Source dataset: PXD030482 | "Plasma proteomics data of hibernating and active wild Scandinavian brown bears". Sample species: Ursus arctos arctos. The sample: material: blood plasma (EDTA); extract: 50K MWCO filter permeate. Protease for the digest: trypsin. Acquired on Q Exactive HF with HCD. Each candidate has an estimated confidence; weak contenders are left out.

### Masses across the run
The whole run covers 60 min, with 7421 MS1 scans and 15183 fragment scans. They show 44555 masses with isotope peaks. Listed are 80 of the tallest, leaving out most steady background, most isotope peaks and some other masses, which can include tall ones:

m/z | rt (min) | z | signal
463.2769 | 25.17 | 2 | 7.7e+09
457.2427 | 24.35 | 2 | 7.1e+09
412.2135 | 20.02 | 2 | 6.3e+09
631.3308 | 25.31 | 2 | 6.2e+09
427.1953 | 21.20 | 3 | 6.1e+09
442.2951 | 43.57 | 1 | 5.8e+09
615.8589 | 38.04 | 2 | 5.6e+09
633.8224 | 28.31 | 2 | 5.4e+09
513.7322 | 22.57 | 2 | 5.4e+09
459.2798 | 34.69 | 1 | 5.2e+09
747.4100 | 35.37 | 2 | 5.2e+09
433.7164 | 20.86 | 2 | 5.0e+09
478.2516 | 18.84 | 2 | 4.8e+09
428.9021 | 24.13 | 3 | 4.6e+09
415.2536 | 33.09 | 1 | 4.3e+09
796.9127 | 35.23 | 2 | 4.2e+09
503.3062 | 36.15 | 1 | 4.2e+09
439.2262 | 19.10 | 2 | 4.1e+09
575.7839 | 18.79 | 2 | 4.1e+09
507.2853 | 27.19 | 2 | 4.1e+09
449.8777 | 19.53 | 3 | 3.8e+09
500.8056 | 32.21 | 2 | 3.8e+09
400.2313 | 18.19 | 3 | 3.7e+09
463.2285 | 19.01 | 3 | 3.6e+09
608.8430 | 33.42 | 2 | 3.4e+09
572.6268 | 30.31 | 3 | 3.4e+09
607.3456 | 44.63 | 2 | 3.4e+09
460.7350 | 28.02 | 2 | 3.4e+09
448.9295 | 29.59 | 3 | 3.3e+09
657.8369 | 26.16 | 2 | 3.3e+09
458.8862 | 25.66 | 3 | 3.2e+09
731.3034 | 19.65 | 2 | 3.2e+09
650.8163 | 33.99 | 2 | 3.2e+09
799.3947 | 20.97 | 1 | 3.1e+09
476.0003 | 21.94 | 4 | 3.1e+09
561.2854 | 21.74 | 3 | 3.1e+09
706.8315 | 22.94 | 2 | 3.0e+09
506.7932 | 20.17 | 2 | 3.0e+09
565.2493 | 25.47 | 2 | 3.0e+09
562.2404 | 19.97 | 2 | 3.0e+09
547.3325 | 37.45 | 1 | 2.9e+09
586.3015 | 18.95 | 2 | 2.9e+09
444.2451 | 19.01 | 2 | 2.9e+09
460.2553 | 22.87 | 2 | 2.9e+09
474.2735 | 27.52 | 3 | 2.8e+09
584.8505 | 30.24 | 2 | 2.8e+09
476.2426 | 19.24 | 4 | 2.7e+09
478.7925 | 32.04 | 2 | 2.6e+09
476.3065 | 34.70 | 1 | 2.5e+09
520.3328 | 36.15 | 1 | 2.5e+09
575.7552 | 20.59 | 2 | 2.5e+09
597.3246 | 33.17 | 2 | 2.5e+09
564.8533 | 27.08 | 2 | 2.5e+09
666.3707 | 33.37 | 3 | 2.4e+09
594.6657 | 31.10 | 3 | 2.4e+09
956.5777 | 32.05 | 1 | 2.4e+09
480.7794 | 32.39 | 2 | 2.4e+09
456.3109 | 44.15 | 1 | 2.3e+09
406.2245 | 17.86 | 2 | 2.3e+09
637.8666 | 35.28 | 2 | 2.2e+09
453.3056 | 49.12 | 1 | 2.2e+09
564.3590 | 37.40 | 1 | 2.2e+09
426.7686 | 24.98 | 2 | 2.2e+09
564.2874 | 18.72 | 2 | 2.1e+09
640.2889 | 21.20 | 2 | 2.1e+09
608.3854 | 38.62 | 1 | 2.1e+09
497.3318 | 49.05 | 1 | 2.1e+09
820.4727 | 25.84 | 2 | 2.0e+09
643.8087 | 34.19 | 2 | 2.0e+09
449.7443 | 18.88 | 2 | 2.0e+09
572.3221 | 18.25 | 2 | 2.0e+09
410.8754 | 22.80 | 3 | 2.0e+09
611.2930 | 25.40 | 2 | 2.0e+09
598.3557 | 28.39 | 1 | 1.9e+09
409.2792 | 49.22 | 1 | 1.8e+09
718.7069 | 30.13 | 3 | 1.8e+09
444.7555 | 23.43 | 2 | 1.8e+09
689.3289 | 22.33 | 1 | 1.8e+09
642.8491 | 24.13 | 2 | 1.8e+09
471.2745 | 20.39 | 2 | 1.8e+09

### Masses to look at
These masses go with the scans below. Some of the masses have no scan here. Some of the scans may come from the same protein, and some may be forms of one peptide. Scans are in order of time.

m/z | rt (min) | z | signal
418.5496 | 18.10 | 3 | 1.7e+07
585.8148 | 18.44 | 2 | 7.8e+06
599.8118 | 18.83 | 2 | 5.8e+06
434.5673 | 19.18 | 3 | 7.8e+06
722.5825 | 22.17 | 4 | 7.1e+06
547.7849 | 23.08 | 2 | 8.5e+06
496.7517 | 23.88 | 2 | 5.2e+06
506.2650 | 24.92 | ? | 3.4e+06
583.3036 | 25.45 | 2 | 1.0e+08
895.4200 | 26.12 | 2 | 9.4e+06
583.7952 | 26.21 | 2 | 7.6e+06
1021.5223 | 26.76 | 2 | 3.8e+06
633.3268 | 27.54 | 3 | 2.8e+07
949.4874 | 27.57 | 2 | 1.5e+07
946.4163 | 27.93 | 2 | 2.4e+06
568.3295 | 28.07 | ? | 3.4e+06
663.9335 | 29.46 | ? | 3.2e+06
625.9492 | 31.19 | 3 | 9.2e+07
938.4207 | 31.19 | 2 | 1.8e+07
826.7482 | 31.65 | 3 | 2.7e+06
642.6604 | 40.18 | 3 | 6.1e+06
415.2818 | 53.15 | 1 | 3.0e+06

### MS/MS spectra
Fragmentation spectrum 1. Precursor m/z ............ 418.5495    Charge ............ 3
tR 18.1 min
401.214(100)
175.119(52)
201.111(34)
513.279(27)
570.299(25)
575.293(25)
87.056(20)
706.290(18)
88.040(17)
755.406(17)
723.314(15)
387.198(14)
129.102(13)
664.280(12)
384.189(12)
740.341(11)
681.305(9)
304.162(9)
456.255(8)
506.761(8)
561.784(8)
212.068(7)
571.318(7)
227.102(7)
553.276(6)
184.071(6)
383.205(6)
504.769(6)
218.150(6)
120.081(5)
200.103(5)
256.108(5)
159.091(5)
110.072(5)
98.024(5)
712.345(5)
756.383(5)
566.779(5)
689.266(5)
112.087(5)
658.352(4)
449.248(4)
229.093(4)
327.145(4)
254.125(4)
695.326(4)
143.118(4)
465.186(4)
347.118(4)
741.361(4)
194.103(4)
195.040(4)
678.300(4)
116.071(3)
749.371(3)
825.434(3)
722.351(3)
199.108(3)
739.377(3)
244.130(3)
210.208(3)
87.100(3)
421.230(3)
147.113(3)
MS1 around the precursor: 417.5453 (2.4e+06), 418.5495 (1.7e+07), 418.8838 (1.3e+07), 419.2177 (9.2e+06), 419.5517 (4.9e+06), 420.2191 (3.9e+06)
Interpretation: NNNRPSGIPER (very strong)
Source protein: Ig-like domain-containing protein (A0A452U3T6, Ursus maritimus)
Peak assignments:
87.056,a1
112.087,imm. R-NH3
175.119,y1
199.108,internal PE-CO
201.111,y3 2+
212.068,b2-NH3
227.102,internal PE
229.093,b2
304.162,y2
383.205,y3-H2O
384.189,y3-NH3
401.214,y3
456.255,y8 2+
504.769,y9-NH3 2+
513.279,y9 2+
561.784,y10-NH3 2+
570.299,y10 2+
571.318,y5
658.352,y6
712.345,a7
723.314,b7-NH3
740.341,b7
755.406,y7

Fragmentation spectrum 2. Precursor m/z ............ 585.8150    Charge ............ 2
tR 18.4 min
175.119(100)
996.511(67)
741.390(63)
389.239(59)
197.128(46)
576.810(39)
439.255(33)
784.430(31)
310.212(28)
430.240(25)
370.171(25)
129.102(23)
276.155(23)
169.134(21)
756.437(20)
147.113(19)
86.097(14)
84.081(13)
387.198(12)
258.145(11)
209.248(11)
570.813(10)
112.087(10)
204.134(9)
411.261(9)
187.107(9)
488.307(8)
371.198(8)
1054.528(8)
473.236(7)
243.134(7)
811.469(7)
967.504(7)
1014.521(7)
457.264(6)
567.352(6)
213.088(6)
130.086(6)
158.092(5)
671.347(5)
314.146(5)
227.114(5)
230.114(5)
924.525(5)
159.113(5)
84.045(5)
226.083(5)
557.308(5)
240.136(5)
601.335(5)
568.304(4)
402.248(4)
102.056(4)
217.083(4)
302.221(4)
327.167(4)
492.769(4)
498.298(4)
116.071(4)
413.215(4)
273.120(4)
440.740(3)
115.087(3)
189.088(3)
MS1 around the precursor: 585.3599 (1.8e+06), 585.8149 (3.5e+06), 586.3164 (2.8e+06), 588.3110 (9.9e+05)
Interpretation: VSSRPSGIPDR (very strong)
Source protein: Ig-like domain-containing protein (A0A452RJI3, Ursus americanus)
Peak assignments:
86.097,imm. L/I
112.087,imm. R-NH3
158.092,y1-NH3
159.113,a2
175.119,y1
187.107,b2
213.088,internal PD
240.136,internal SGI-H2O
258.145,internal SGI
273.120,y2-NH3
370.171,y3-NH3
371.198,y7 2+
387.198,y3
402.248,a4
413.215,b4-NH3
430.240,b4
492.769,y9 2+
557.308,y5
576.810,p-H2O 2+
671.347,b7
741.390,y7
756.437,a8
784.430,b8
996.511,b10
1054.528,y10-NH3

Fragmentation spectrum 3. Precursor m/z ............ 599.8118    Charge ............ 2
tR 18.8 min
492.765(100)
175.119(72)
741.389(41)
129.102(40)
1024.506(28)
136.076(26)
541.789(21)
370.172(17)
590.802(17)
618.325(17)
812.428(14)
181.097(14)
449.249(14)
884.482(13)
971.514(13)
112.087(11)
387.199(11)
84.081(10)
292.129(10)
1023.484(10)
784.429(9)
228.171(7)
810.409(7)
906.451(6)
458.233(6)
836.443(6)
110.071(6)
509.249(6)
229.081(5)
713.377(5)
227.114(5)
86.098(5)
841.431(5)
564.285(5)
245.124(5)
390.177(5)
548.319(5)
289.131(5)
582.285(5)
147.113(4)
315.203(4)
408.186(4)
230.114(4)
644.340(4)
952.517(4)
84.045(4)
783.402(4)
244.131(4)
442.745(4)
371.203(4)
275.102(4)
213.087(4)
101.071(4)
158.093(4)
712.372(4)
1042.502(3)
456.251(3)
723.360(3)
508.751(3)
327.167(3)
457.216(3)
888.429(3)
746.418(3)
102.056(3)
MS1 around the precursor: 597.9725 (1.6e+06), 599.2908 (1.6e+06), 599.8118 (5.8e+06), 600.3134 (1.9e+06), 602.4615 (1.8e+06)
Interpretation: VS[Formyl]SRPSGIPDR (weak); [Formyl]-VSSRPSGIPDR (very weak)
Source protein: Ig-like domain-containing protein (A0A452RJI3, Ursus americanus)
Peak assignments, taking the likeliest candidate:
86.098,imm. L/I
112.087,imm. R-NH3
158.093,y1-NH3
175.119,y1
213.087,internal PD
370.172,y3-NH3
387.199,y3
449.249,y8 2+
458.233,b4
492.765,y9 2+
590.802,p-H2O 2+
644.340,y6
741.389,y7
784.429,a8
812.428,b8
1024.506,b10

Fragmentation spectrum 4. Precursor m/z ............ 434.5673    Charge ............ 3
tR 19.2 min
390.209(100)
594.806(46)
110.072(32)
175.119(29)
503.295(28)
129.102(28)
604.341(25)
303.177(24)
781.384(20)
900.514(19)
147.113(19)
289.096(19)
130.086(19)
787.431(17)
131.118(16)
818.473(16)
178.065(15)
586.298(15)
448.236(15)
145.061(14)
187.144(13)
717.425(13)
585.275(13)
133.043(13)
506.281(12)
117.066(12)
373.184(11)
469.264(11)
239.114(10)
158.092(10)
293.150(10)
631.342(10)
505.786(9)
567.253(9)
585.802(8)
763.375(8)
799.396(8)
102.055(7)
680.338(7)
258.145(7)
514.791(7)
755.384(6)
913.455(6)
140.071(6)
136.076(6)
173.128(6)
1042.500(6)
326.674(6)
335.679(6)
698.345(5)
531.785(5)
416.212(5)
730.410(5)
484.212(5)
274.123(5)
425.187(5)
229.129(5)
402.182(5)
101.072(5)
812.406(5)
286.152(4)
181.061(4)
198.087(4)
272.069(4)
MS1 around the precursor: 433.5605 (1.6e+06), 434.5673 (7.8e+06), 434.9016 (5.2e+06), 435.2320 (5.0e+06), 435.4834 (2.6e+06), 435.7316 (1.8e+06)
Interpretation: SGTTHTLTISGAR (very strong)
Source protein: a variant or close relative of Ig-like domain-containing protein (A0A452RK16, Ursus americanus)
Peak assignments:
110.072,imm. H
117.066,a2
145.061,b2
158.092,y1-NH3
175.119,y1
229.129,y2-NH3
239.114,internal TH
258.145,internal ISG
286.152,y3-NH3
303.177,y3
373.184,y4-NH3
390.209,y4
469.264,y9-H2O 2+
484.212,b5
503.295,y5
567.253,b6-H2O
604.341,y6
680.338,b7-H2O
698.345,b7
717.425,y7
781.384,b8-H2O
799.396,b8
818.473,y8

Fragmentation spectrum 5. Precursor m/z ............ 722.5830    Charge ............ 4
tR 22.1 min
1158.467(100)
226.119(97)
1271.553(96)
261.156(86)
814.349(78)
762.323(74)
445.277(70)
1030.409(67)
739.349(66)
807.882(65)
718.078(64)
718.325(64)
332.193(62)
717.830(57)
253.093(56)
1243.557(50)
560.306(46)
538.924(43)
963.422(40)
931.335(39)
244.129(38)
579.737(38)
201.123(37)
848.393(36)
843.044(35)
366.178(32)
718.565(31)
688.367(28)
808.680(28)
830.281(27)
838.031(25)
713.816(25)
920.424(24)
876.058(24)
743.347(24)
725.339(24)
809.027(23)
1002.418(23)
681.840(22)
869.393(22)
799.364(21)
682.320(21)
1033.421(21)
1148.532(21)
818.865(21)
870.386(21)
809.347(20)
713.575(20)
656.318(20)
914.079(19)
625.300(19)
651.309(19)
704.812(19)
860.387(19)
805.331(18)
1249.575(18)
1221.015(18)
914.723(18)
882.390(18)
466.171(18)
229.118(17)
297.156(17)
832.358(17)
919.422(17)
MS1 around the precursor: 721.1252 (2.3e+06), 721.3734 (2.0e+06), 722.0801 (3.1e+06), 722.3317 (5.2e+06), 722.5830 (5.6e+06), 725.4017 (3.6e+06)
Interpretation: unassigned

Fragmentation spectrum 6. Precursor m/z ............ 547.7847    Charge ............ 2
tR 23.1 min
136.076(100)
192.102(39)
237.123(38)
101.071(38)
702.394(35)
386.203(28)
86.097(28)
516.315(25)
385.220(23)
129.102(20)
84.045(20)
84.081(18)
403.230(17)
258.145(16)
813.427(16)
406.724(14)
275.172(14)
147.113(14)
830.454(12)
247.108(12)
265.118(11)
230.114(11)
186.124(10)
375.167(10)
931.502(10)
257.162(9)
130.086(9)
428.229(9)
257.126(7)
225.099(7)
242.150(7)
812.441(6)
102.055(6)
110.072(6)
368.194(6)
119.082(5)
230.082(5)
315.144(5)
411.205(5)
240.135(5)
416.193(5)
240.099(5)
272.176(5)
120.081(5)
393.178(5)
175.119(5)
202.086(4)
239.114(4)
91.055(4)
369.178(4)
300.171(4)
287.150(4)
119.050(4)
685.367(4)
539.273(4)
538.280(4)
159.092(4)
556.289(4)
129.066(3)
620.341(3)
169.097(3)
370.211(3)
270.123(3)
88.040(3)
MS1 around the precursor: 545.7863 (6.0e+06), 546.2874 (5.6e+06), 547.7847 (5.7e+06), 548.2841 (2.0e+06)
Interpretation: YTQWIQQK (very strong)
Source protein: Ig-like domain-containing protein (A0A452RK16, Ursus americanus)
Peak assignments:
84.045,imm. Q-NH3
84.081,imm. K-NH3
86.097,imm. L/I
101.071,imm. Q
129.102,y1-H2O
130.086,y1-NH3
136.076,imm. Y
147.113,y1
159.092,imm. W
230.114,internal TQ
237.123,a2
242.150,internal IQ
247.108,b2-H2O
257.126,internal QQ
257.162,y2-H2O
258.145,y2-NH3
265.118,b2
272.176,internal WI-CO
275.172,y2
287.150,internal QW-CO
300.171,internal WI
315.144,internal QW
370.211,internal IQQ
375.167,b3-H2O
385.220,y3-H2O
386.203,y3-NH3
393.178,b3
403.230,y3
416.193,internal TQW
428.229,internal QWI
516.315,y4
539.273,p-NH3 2+
556.289,internal QWIQ
685.367,y5-NH3
702.394,y5
813.427,y6-NH3
830.454,y6
931.502,y7

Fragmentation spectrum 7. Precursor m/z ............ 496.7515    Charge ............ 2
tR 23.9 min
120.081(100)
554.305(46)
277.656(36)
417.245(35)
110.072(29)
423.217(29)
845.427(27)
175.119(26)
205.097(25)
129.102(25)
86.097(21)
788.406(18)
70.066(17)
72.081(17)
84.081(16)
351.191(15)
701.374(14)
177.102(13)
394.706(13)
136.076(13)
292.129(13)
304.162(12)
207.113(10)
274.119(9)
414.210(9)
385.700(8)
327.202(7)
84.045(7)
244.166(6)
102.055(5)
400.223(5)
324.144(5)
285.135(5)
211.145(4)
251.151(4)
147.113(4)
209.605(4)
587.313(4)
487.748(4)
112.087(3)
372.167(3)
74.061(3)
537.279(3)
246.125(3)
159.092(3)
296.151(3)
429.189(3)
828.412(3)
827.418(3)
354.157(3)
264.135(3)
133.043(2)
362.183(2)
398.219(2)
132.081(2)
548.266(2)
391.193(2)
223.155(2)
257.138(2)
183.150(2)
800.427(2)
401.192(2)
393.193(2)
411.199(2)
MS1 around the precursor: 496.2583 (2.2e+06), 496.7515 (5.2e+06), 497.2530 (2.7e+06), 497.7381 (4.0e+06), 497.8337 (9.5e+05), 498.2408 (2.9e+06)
Interpretation: FGSFHLER (very strong)
Source protein: Complement factor H (CFH, A0A452TEI1, Ursus maritimus)
Peak assignments:
84.045,imm. E-H2O
86.097,imm. L/I
102.055,imm. E
110.072,imm. H
112.087,imm. R-NH3
120.081,imm. F
175.119,y1
177.102,a2
205.097,b2
223.155,internal HL-CO
251.151,internal HL
257.138,internal FH-CO
264.135,a3
274.119,b3-H2O
277.656,y4 2+
285.135,internal FH
292.129,b3
304.162,y2
351.191,y5 2+
354.157,internal SFH-H2O
372.167,internal SFH
385.700,y6-H2O 2+
394.706,y6 2+
398.219,internal FHL
400.223,y3-NH3
414.210,y7-H2O 2+
417.245,y3
423.217,y7 2+
429.189,internal GSFH
487.748,p-H2O 2+
537.279,y4-NH3
554.305,y4
701.374,y5
788.406,y6
827.418,y7-H2O
845.427,y7

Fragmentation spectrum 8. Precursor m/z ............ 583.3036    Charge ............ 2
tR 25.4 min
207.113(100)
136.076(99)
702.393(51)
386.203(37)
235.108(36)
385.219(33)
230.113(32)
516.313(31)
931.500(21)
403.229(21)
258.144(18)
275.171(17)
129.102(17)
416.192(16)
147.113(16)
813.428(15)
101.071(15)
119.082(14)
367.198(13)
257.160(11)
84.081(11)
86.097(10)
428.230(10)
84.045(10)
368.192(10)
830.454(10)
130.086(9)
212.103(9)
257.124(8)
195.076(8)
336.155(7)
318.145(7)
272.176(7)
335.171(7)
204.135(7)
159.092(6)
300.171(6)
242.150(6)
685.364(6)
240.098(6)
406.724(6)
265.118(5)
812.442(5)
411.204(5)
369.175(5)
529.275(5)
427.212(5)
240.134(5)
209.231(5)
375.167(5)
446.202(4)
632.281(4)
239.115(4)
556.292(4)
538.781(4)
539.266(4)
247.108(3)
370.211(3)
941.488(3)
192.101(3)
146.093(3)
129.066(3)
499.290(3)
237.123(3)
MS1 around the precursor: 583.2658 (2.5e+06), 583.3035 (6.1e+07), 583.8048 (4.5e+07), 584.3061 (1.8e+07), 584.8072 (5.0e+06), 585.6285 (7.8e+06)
Relative to scan 6, the neutral mass is about 71.04 Da heavier. Shared peaks include that scan's y1, y2, y3, y4, y5, y6 and y7. Moved by the same mass: scan 6's b2 to 336.155 (b3 here).
Interpretation: AYTQWIQQK (very strong)
Source protein: Ig-like domain-containing protein (A0A452RK16, Ursus americanus)
Peak assignments:
84.045,imm. Q-NH3
84.081,imm. K-NH3
86.097,imm. L/I
101.071,imm. Q
129.102,y1-H2O
130.086,y1-NH3
136.076,imm. Y
147.113,y1
159.092,imm. W
207.113,a2
212.103,internal TQ-H2O
230.113,internal TQ
235.108,b2
237.123,internal YT-CO
242.150,internal IQ
247.108,internal YT-H2O
257.124,internal QQ
257.160,y2-H2O
258.144,y2-NH3
265.118,internal YT
272.176,internal WI-CO
275.171,y2
300.171,internal WI
318.145,b3-H2O
336.155,b3
370.211,internal IQQ
385.219,y3-H2O
386.203,y3-NH3
403.229,y3
416.192,internal TQW
428.230,internal QWI
446.202,b4-H2O
499.290,y4-NH3
516.313,y4
529.275,internal TQWI
538.781,y8-H2O 2+
539.266,y8-NH3 2+
556.292,internal QWIQ
632.281,b5-H2O
685.364,y5-NH3
702.393,y5
813.428,y6-NH3
830.454,y6
931.500,y7

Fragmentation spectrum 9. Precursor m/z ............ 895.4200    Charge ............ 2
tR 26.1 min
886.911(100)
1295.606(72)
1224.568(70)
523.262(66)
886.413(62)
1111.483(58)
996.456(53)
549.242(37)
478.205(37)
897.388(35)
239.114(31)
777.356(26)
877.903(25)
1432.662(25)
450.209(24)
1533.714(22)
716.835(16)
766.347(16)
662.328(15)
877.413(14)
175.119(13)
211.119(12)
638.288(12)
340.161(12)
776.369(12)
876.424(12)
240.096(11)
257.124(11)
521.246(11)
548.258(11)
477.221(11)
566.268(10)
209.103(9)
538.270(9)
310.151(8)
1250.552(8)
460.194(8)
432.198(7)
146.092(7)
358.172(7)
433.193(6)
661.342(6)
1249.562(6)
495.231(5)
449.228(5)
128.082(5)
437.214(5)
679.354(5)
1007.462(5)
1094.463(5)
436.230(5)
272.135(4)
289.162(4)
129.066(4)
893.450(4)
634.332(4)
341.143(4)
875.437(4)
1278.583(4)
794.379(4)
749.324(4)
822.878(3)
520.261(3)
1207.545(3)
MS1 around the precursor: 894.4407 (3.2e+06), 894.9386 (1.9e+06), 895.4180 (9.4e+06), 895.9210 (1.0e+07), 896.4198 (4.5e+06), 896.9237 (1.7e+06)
Interpretation: QQTHALDVMQDSFNR (very strong)
Source protein: Clusterin (CLU, A0A8M1FGB0, Ursus maritimus)
Peak assignments:
175.119,y1
209.103,internal HA
239.114,b2-H2O
240.096,b2-NH3
257.124,b2
272.135,y2-NH3
289.162,y2
310.151,internal THA
340.161,b3-H2O
341.143,b3-NH3
358.172,b3
436.230,y3
437.214,internal HALD
477.221,b4-H2O
478.205,b4-NH3
495.231,b4
523.262,y4
538.270,a5
548.258,b5-H2O
549.242,b5-NH3
566.268,b5
638.288,y5
661.342,b6-H2O
662.328,b6-NH3
679.354,b6
716.835,y12 2+
749.324,y6-NH3
766.347,y6
776.369,b7-H2O
777.356,b7-NH3
794.379,b7
822.878,y14-NH3 2+
875.437,b8-H2O
876.424,b8-NH3
886.413,p-H2O 2+
886.911,p-NH3 2+
893.450,b8
897.388,y7
996.456,y8
1007.462,b9-NH3
1094.463,y9-NH3
1111.483,y9
1207.545,y10-NH3
1224.568,y10
1249.562,b11-H2O
1250.552,b11-NH3
1278.583,y11-NH3
1295.606,y11
1432.662,y12
1533.714,y13

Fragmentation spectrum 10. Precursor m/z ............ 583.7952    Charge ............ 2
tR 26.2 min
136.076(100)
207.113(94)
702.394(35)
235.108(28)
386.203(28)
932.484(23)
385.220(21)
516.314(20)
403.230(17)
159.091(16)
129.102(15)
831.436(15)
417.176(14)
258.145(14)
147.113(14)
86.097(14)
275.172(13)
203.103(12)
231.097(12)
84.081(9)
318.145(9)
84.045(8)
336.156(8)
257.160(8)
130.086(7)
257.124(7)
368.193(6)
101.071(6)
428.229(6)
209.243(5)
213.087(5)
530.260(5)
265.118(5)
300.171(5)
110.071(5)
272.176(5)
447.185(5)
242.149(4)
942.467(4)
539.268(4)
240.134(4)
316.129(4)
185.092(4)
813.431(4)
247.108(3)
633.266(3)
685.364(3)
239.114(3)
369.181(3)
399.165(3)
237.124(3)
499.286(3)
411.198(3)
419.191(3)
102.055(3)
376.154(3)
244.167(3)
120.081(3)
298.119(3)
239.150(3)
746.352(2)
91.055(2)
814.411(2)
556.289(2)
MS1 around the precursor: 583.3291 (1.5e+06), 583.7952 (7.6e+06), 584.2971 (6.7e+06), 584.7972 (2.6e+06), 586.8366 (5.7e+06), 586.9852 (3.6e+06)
Relative to scan 8, this peptide measures about 0.98 Da heavier. Shared peaks include scan 8's b2, b3, y1, y2, y3, y4 and y5. Moved by the same mass: scan 8's y6 to 831.436, y7 to 932.484.
Interpretation: AYTQ[Deamidated]WIQQK (very strong)
Source protein: Ig-like domain-containing protein (A0A452RK16, Ursus americanus)
Peak assignments:
84.045,imm. Q-NH3
84.081,imm. K-NH3
86.097,imm. L/I
101.071,imm. Q
129.102,y1-H2O
130.086,y1-NH3
136.076,imm. Y
147.113,y1
159.091,imm. W
203.103,internal TQ[Deamidated]-CO
207.113,a2
213.087,internal TQ[Deamidated]-H2O
231.097,internal TQ[Deamidated]
235.108,b2
237.124,internal YT-CO
242.149,internal IQ
247.108,internal YT-H2O
257.124,internal QQ
257.160,y2-H2O
258.145,y2-NH3
265.118,internal YT
272.176,internal WI-CO
275.172,y2
300.171,internal WI
316.129,internal Q[Deamidated]W
318.145,b3-H2O
336.156,b3
385.220,y3-H2O
386.203,y3-NH3
399.165,internal TQ[Deamidated]W-H2O
403.230,y3
417.176,internal TQ[Deamidated]W
428.229,internal WIQ
447.185,b4-H2O
499.286,y4-NH3
516.314,y4
530.260,internal TQ[Deamidated]WI
539.268,y8-H2O 2+
556.289,internal WIQQ
633.266,b5-H2O
685.364,y5-NH3
702.394,y5
746.352,b6-H2O
814.411,y6-NH3
831.436,y6
932.484,y7

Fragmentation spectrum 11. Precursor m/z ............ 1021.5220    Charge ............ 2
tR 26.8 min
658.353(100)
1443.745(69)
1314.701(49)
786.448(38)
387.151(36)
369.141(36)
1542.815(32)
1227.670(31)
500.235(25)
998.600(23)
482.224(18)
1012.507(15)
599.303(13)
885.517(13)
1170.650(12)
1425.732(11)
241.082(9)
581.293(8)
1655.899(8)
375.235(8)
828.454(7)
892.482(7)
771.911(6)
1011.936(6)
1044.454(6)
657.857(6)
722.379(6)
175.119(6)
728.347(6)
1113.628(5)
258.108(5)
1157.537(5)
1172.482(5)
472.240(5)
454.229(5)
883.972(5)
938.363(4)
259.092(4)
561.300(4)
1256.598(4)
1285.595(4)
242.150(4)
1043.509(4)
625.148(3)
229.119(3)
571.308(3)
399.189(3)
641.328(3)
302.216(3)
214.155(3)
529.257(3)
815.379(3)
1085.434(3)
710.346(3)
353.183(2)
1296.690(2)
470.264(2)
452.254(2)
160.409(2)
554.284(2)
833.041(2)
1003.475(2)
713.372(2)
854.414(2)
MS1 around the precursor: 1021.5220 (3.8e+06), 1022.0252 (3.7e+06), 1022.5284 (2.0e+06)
Interpretation: EVQLEESEGDLVKPGGSLR (weak)
Peak assignments:
175.119,y1
229.119,b2
375.235,y3
452.254,b4-H2O
470.264,b4
500.235,internal QLEE
571.308,a5
581.293,b5-H2O
599.303,b5
657.857,y13 2+
713.372,y14-H2O 2+
722.379,y14 2+
728.347,b6
815.379,b7
1227.670,y12
1296.690,y13-H2O
1314.701,y13
1425.732,y14-H2O
1443.745,y14

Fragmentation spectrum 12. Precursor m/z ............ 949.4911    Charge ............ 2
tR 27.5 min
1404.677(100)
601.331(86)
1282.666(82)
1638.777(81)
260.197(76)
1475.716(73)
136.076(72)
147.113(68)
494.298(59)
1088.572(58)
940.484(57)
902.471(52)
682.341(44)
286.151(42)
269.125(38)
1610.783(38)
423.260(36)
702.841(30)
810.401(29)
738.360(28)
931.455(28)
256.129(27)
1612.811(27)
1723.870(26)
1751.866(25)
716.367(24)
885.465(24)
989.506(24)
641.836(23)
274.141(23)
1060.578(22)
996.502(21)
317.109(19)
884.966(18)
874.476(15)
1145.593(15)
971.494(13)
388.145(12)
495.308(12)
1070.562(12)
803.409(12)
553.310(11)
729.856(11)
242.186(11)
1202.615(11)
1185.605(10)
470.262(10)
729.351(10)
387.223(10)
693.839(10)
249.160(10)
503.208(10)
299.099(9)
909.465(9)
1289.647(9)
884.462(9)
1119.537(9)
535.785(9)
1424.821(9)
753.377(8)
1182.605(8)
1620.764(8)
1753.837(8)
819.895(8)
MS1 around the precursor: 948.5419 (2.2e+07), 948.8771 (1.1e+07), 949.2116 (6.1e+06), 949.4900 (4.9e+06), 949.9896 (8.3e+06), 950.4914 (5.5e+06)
Interpretation: ERPGLYSVSVGGSDAYIK (very strong)
Source protein: Pentraxin family member (CRP, A0A452R8V7, Ursus americanus)
Peak assignments:
136.076,imm. Y
147.113,y1
242.186,y2-H2O
256.129,internal SVS-H2O
260.197,y2
269.125,b2-NH3
274.141,internal SVS
286.151,b2
317.109,internal GGSD
423.260,y3
494.298,y4
535.785,b10-H2O 2+
553.310,b5
693.839,b14-H2O 2+
702.841,b14 2+
716.367,b6
729.351,b15-H2O 2+
729.856,b15-H2O 2+ isotope
738.360,b15 2+
753.377,y7
803.409,b7
810.401,y8
819.895,b16 2+
874.476,a8
884.462,b8-H2O
884.966,y17 2+
885.465,y17 2+ isotope
902.471,b8
909.465,y9
940.484,p-H2O 2+
971.494,b9-H2O
989.506,b9
996.502,y10
1060.578,a10
1070.562,b10-H2O
1088.572,b10
1145.593,b11
1182.605,y12
1202.615,b12
1289.647,b13
1404.677,b14
1475.716,b15
1610.783,a16
1612.811,y16
1620.764,b16-H2O
1638.777,b16
1723.870,a17
1751.866,b17

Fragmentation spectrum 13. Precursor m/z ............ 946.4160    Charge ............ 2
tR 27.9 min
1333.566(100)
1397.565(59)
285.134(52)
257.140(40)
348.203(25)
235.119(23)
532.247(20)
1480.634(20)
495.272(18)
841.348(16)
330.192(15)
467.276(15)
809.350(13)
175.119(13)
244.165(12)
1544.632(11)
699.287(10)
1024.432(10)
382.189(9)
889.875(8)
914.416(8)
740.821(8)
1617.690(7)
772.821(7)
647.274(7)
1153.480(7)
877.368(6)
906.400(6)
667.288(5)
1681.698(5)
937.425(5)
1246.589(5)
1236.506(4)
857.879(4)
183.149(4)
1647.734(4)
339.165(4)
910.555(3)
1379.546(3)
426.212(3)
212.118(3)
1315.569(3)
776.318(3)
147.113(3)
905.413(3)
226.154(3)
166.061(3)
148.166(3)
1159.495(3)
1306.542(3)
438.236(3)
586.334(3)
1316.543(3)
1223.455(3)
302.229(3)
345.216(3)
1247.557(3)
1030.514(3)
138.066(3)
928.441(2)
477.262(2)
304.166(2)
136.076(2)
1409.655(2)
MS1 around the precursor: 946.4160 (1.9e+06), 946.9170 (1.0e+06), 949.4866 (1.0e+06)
Interpretation: LPHFPM[Oxidation]EFTEDNQDR (very strong)
Source protein: Clusterin (CLU, A0A8M1FGB0, Ursus maritimus)
Peak assignments:
175.119,y1
183.149,a2
330.192,b3-H2O
348.203,b3
382.189,internal PHF
467.276,a4
477.262,b4-H2O
495.272,b4
532.247,y4
647.274,y5
667.288,y11-CH4SO 2+
699.287,y11 2+
740.821,y12-CH4SO 2+
772.821,y12 2+
776.318,y6
809.350,y13-CH4SO 2+
841.348,y13 2+
857.879,y14-CH4SO 2+
877.368,y7
889.875,y14 2+
914.416,p-CH4SO 2+
1024.432,y8
1153.480,y9
1236.506,y10-CH4SO
1333.566,y11-CH4SO
1379.546,y11-H2O
1397.565,y11
1480.634,y12-CH4SO
1544.632,y12
1617.690,y13-CH4SO
1681.698,y13

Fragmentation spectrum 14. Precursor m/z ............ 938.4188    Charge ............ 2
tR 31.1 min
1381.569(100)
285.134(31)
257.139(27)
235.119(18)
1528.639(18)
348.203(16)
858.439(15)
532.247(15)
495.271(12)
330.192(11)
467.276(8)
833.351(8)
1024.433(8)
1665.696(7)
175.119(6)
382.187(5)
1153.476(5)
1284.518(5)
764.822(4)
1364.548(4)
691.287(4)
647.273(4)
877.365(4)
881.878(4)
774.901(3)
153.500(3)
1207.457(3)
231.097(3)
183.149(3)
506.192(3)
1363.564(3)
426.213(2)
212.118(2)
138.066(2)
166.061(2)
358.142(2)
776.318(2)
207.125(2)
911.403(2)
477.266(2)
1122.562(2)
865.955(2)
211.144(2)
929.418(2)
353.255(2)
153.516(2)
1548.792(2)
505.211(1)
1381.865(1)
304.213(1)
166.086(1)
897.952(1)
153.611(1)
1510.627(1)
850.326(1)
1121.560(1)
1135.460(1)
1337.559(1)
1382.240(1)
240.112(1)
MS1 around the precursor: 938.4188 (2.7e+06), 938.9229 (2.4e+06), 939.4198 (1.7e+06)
Compared with scan 13, this peptide measures about 15.99 Da lighter. The peaks in common include scan 13's b4, y1, y4, y5, y6, y7, y8 and y9. Moved by the same mass, divided by the ion's charge: that scan's y11 to 1381.569, y11 2+ to 691.287, y12 to 1528.639, y12 2+ to 764.822, y13 to 1665.696.
Interpretation: LPHFPMEFTEDNQDR (very strong)
Source protein: Clusterin (CLU, A0A8M1FGB0, Ursus maritimus)
Peak assignments:
175.119,y1
183.149,a2
207.125,internal PH-CO
211.144,b2
231.097,internal TE
235.119,internal PH
257.139,internal HF-CO
285.134,internal HF
330.192,b3-H2O
348.203,b3
358.142,internal PME
382.187,internal PHF
467.276,a4
477.266,b4-H2O
495.271,b4
505.211,internal FPME
532.247,y4
647.273,y5
691.287,y11 2+
764.822,y12 2+
776.318,y6
833.351,y13 2+
877.365,y7
881.878,y14 2+
929.418,p-H2O 2+
1024.433,y8
1135.460,y9-H2O
1153.476,y9
1284.518,y10
1363.564,y11-H2O
1364.548,y11-NH3
1381.569,y11
1510.627,y12-H2O
1528.639,y12
1665.696,y13

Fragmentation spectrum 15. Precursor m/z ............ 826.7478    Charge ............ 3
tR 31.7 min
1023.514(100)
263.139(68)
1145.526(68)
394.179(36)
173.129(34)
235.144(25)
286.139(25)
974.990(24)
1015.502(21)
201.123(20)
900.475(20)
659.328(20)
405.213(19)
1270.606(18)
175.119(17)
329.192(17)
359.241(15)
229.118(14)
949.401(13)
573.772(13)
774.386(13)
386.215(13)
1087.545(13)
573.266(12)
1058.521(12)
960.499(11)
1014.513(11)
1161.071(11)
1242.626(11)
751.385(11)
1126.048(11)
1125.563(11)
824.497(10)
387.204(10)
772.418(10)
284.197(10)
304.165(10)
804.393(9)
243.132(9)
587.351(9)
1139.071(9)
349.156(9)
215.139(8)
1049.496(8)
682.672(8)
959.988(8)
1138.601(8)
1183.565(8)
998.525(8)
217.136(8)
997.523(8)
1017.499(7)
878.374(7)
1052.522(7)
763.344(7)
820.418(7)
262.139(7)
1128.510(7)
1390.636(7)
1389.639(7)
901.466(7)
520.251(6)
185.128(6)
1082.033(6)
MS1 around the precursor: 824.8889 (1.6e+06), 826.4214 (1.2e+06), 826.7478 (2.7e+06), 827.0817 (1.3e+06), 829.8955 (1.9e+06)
Interpretation: LDGFPPGRPSPDNLDQIC[Carbamidomethyl]LPNR (very strong)
Source protein: Extracellular matrix protein 1 (ECM1, A0A384CHP2, Ursus maritimus)
Peak assignments:
175.119,y1
201.123,a2
229.118,b2
286.139,b3
386.215,y3
387.204,internal IC[Carbamidomethyl]L
659.328,y5
772.418,y6
900.475,y7
974.990,y17 2+
1014.513,y18-H2O 2+
1015.502,y8
1023.514,y18 2+
1125.563,y20 2+
1242.626,y10

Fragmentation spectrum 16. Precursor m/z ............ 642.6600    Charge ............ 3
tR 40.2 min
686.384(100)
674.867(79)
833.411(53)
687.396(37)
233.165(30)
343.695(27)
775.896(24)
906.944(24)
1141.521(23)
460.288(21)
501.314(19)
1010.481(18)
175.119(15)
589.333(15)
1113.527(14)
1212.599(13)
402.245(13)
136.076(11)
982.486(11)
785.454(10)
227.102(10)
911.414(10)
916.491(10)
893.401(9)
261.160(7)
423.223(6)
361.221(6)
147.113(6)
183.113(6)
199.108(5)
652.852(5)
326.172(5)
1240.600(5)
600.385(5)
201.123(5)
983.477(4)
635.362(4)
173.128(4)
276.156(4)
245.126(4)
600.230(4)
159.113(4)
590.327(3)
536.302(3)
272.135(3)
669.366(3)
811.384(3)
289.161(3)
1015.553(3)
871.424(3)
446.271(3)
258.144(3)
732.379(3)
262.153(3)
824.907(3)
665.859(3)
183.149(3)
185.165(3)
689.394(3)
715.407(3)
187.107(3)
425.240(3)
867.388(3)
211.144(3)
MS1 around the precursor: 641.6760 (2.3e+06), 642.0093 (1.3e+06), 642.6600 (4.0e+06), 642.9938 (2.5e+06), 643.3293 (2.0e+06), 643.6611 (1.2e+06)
Interpretation: LFDSDPITVMVPEVVSR with a sodium ion in place of a proton (+21.982 Da) (unlocalised) (strong)
Source protein: Clusterin (CLU, A0A8M1FGB0, Ursus maritimus)
Peak assignments:
159.113,internal VS-CO
173.128,internal TV-CO
175.119,y1
183.113,internal TV-H2O
183.149,internal PI-CO
187.107,internal VS
199.108,internal PE-CO
201.123,internal TV
211.144,internal PI
227.102,internal PE
233.165,a2
245.126,y2-NH3
261.160,b2
262.153,y2
326.172,internal VPE
343.695,y6 2+
361.221,y3
425.240,internal VPEV
460.288,y4
589.333,y5
600.230,b5
686.384,y6
732.379,y13 2+
775.896,y14 2+
785.454,y7
833.411,y15 2+
893.401,b8-H2O
906.944,y16 2+
911.414,b8
916.491,y8
982.486,a9
1010.481,b9
1015.553,y9
1113.527,a10
1141.521,b10
1212.599,a11
1240.600,b11

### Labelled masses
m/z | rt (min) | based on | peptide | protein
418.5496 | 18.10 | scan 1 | NNNRPSGIPER | Ig-like domain-containing protein (A0A452U3T6)
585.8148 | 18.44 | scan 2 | VSSRPSGIPDR | Ig-like domain-containing protein (A0A452RJI3)
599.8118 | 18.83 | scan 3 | VS[Formyl]SRPSGIPDR (site uncertain) | Ig-like domain-containing protein (A0A452RJI3)
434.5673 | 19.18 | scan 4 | SGTTHTLTISGAR | a variant or close relative of Ig-like domain-containing protein (A0A452RK16)
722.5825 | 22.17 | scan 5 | unassigned | -
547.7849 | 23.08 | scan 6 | YTQWIQQK | Ig-like domain-containing protein (A0A452RK16)
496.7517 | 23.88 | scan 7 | FGSFHLER | CFH
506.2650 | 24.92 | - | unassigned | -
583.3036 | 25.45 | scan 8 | AYTQWIQQK | Ig-like domain-containing protein (A0A452RK16)
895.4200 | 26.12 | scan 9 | QQTHALDVMQDSFNR | CLU
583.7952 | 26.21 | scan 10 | AYTQ[Deamidated]WIQQK | Ig-like domain-containing protein (A0A452RK16)
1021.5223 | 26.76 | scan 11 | EVQLEESEGDLVKPGGSLR (only a guess) | -
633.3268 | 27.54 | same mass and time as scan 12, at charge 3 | ERPGLYSVSVGGSDAYIK | CRP
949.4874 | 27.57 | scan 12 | ERPGLYSVSVGGSDAYIK | CRP
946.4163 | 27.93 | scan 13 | LPHFPM[Oxidation]EFTEDNQDR | CLU
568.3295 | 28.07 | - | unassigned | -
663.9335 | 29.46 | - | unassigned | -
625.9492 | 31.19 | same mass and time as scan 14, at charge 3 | LPHFPMEFTEDNQDR | CLU
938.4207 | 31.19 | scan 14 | LPHFPMEFTEDNQDR | CLU
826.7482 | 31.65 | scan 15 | LDGFPPGRPSPDNLDQIC[Carbamidomethyl]LPNR | ECM1
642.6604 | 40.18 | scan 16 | LFDSDPITVMVPEVVSR and a sodium ion in place of a proton (+21.982 Da), position not fixed by the fragments | CLU
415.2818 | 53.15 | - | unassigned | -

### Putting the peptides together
- Scans 4, 6, 8 and 10: 3 peptides of Ig-like domain-containing protein (A0A452RK16, Ursus americanus) or of its close relatives.
- Scans 9, 13, 14 and 16: 3 peptides of Clusterin (CLU, A0A8M1FGB0, Ursus maritimus). These scans cover residues 197-211, 294-308 and 435-451 of its 475 residues.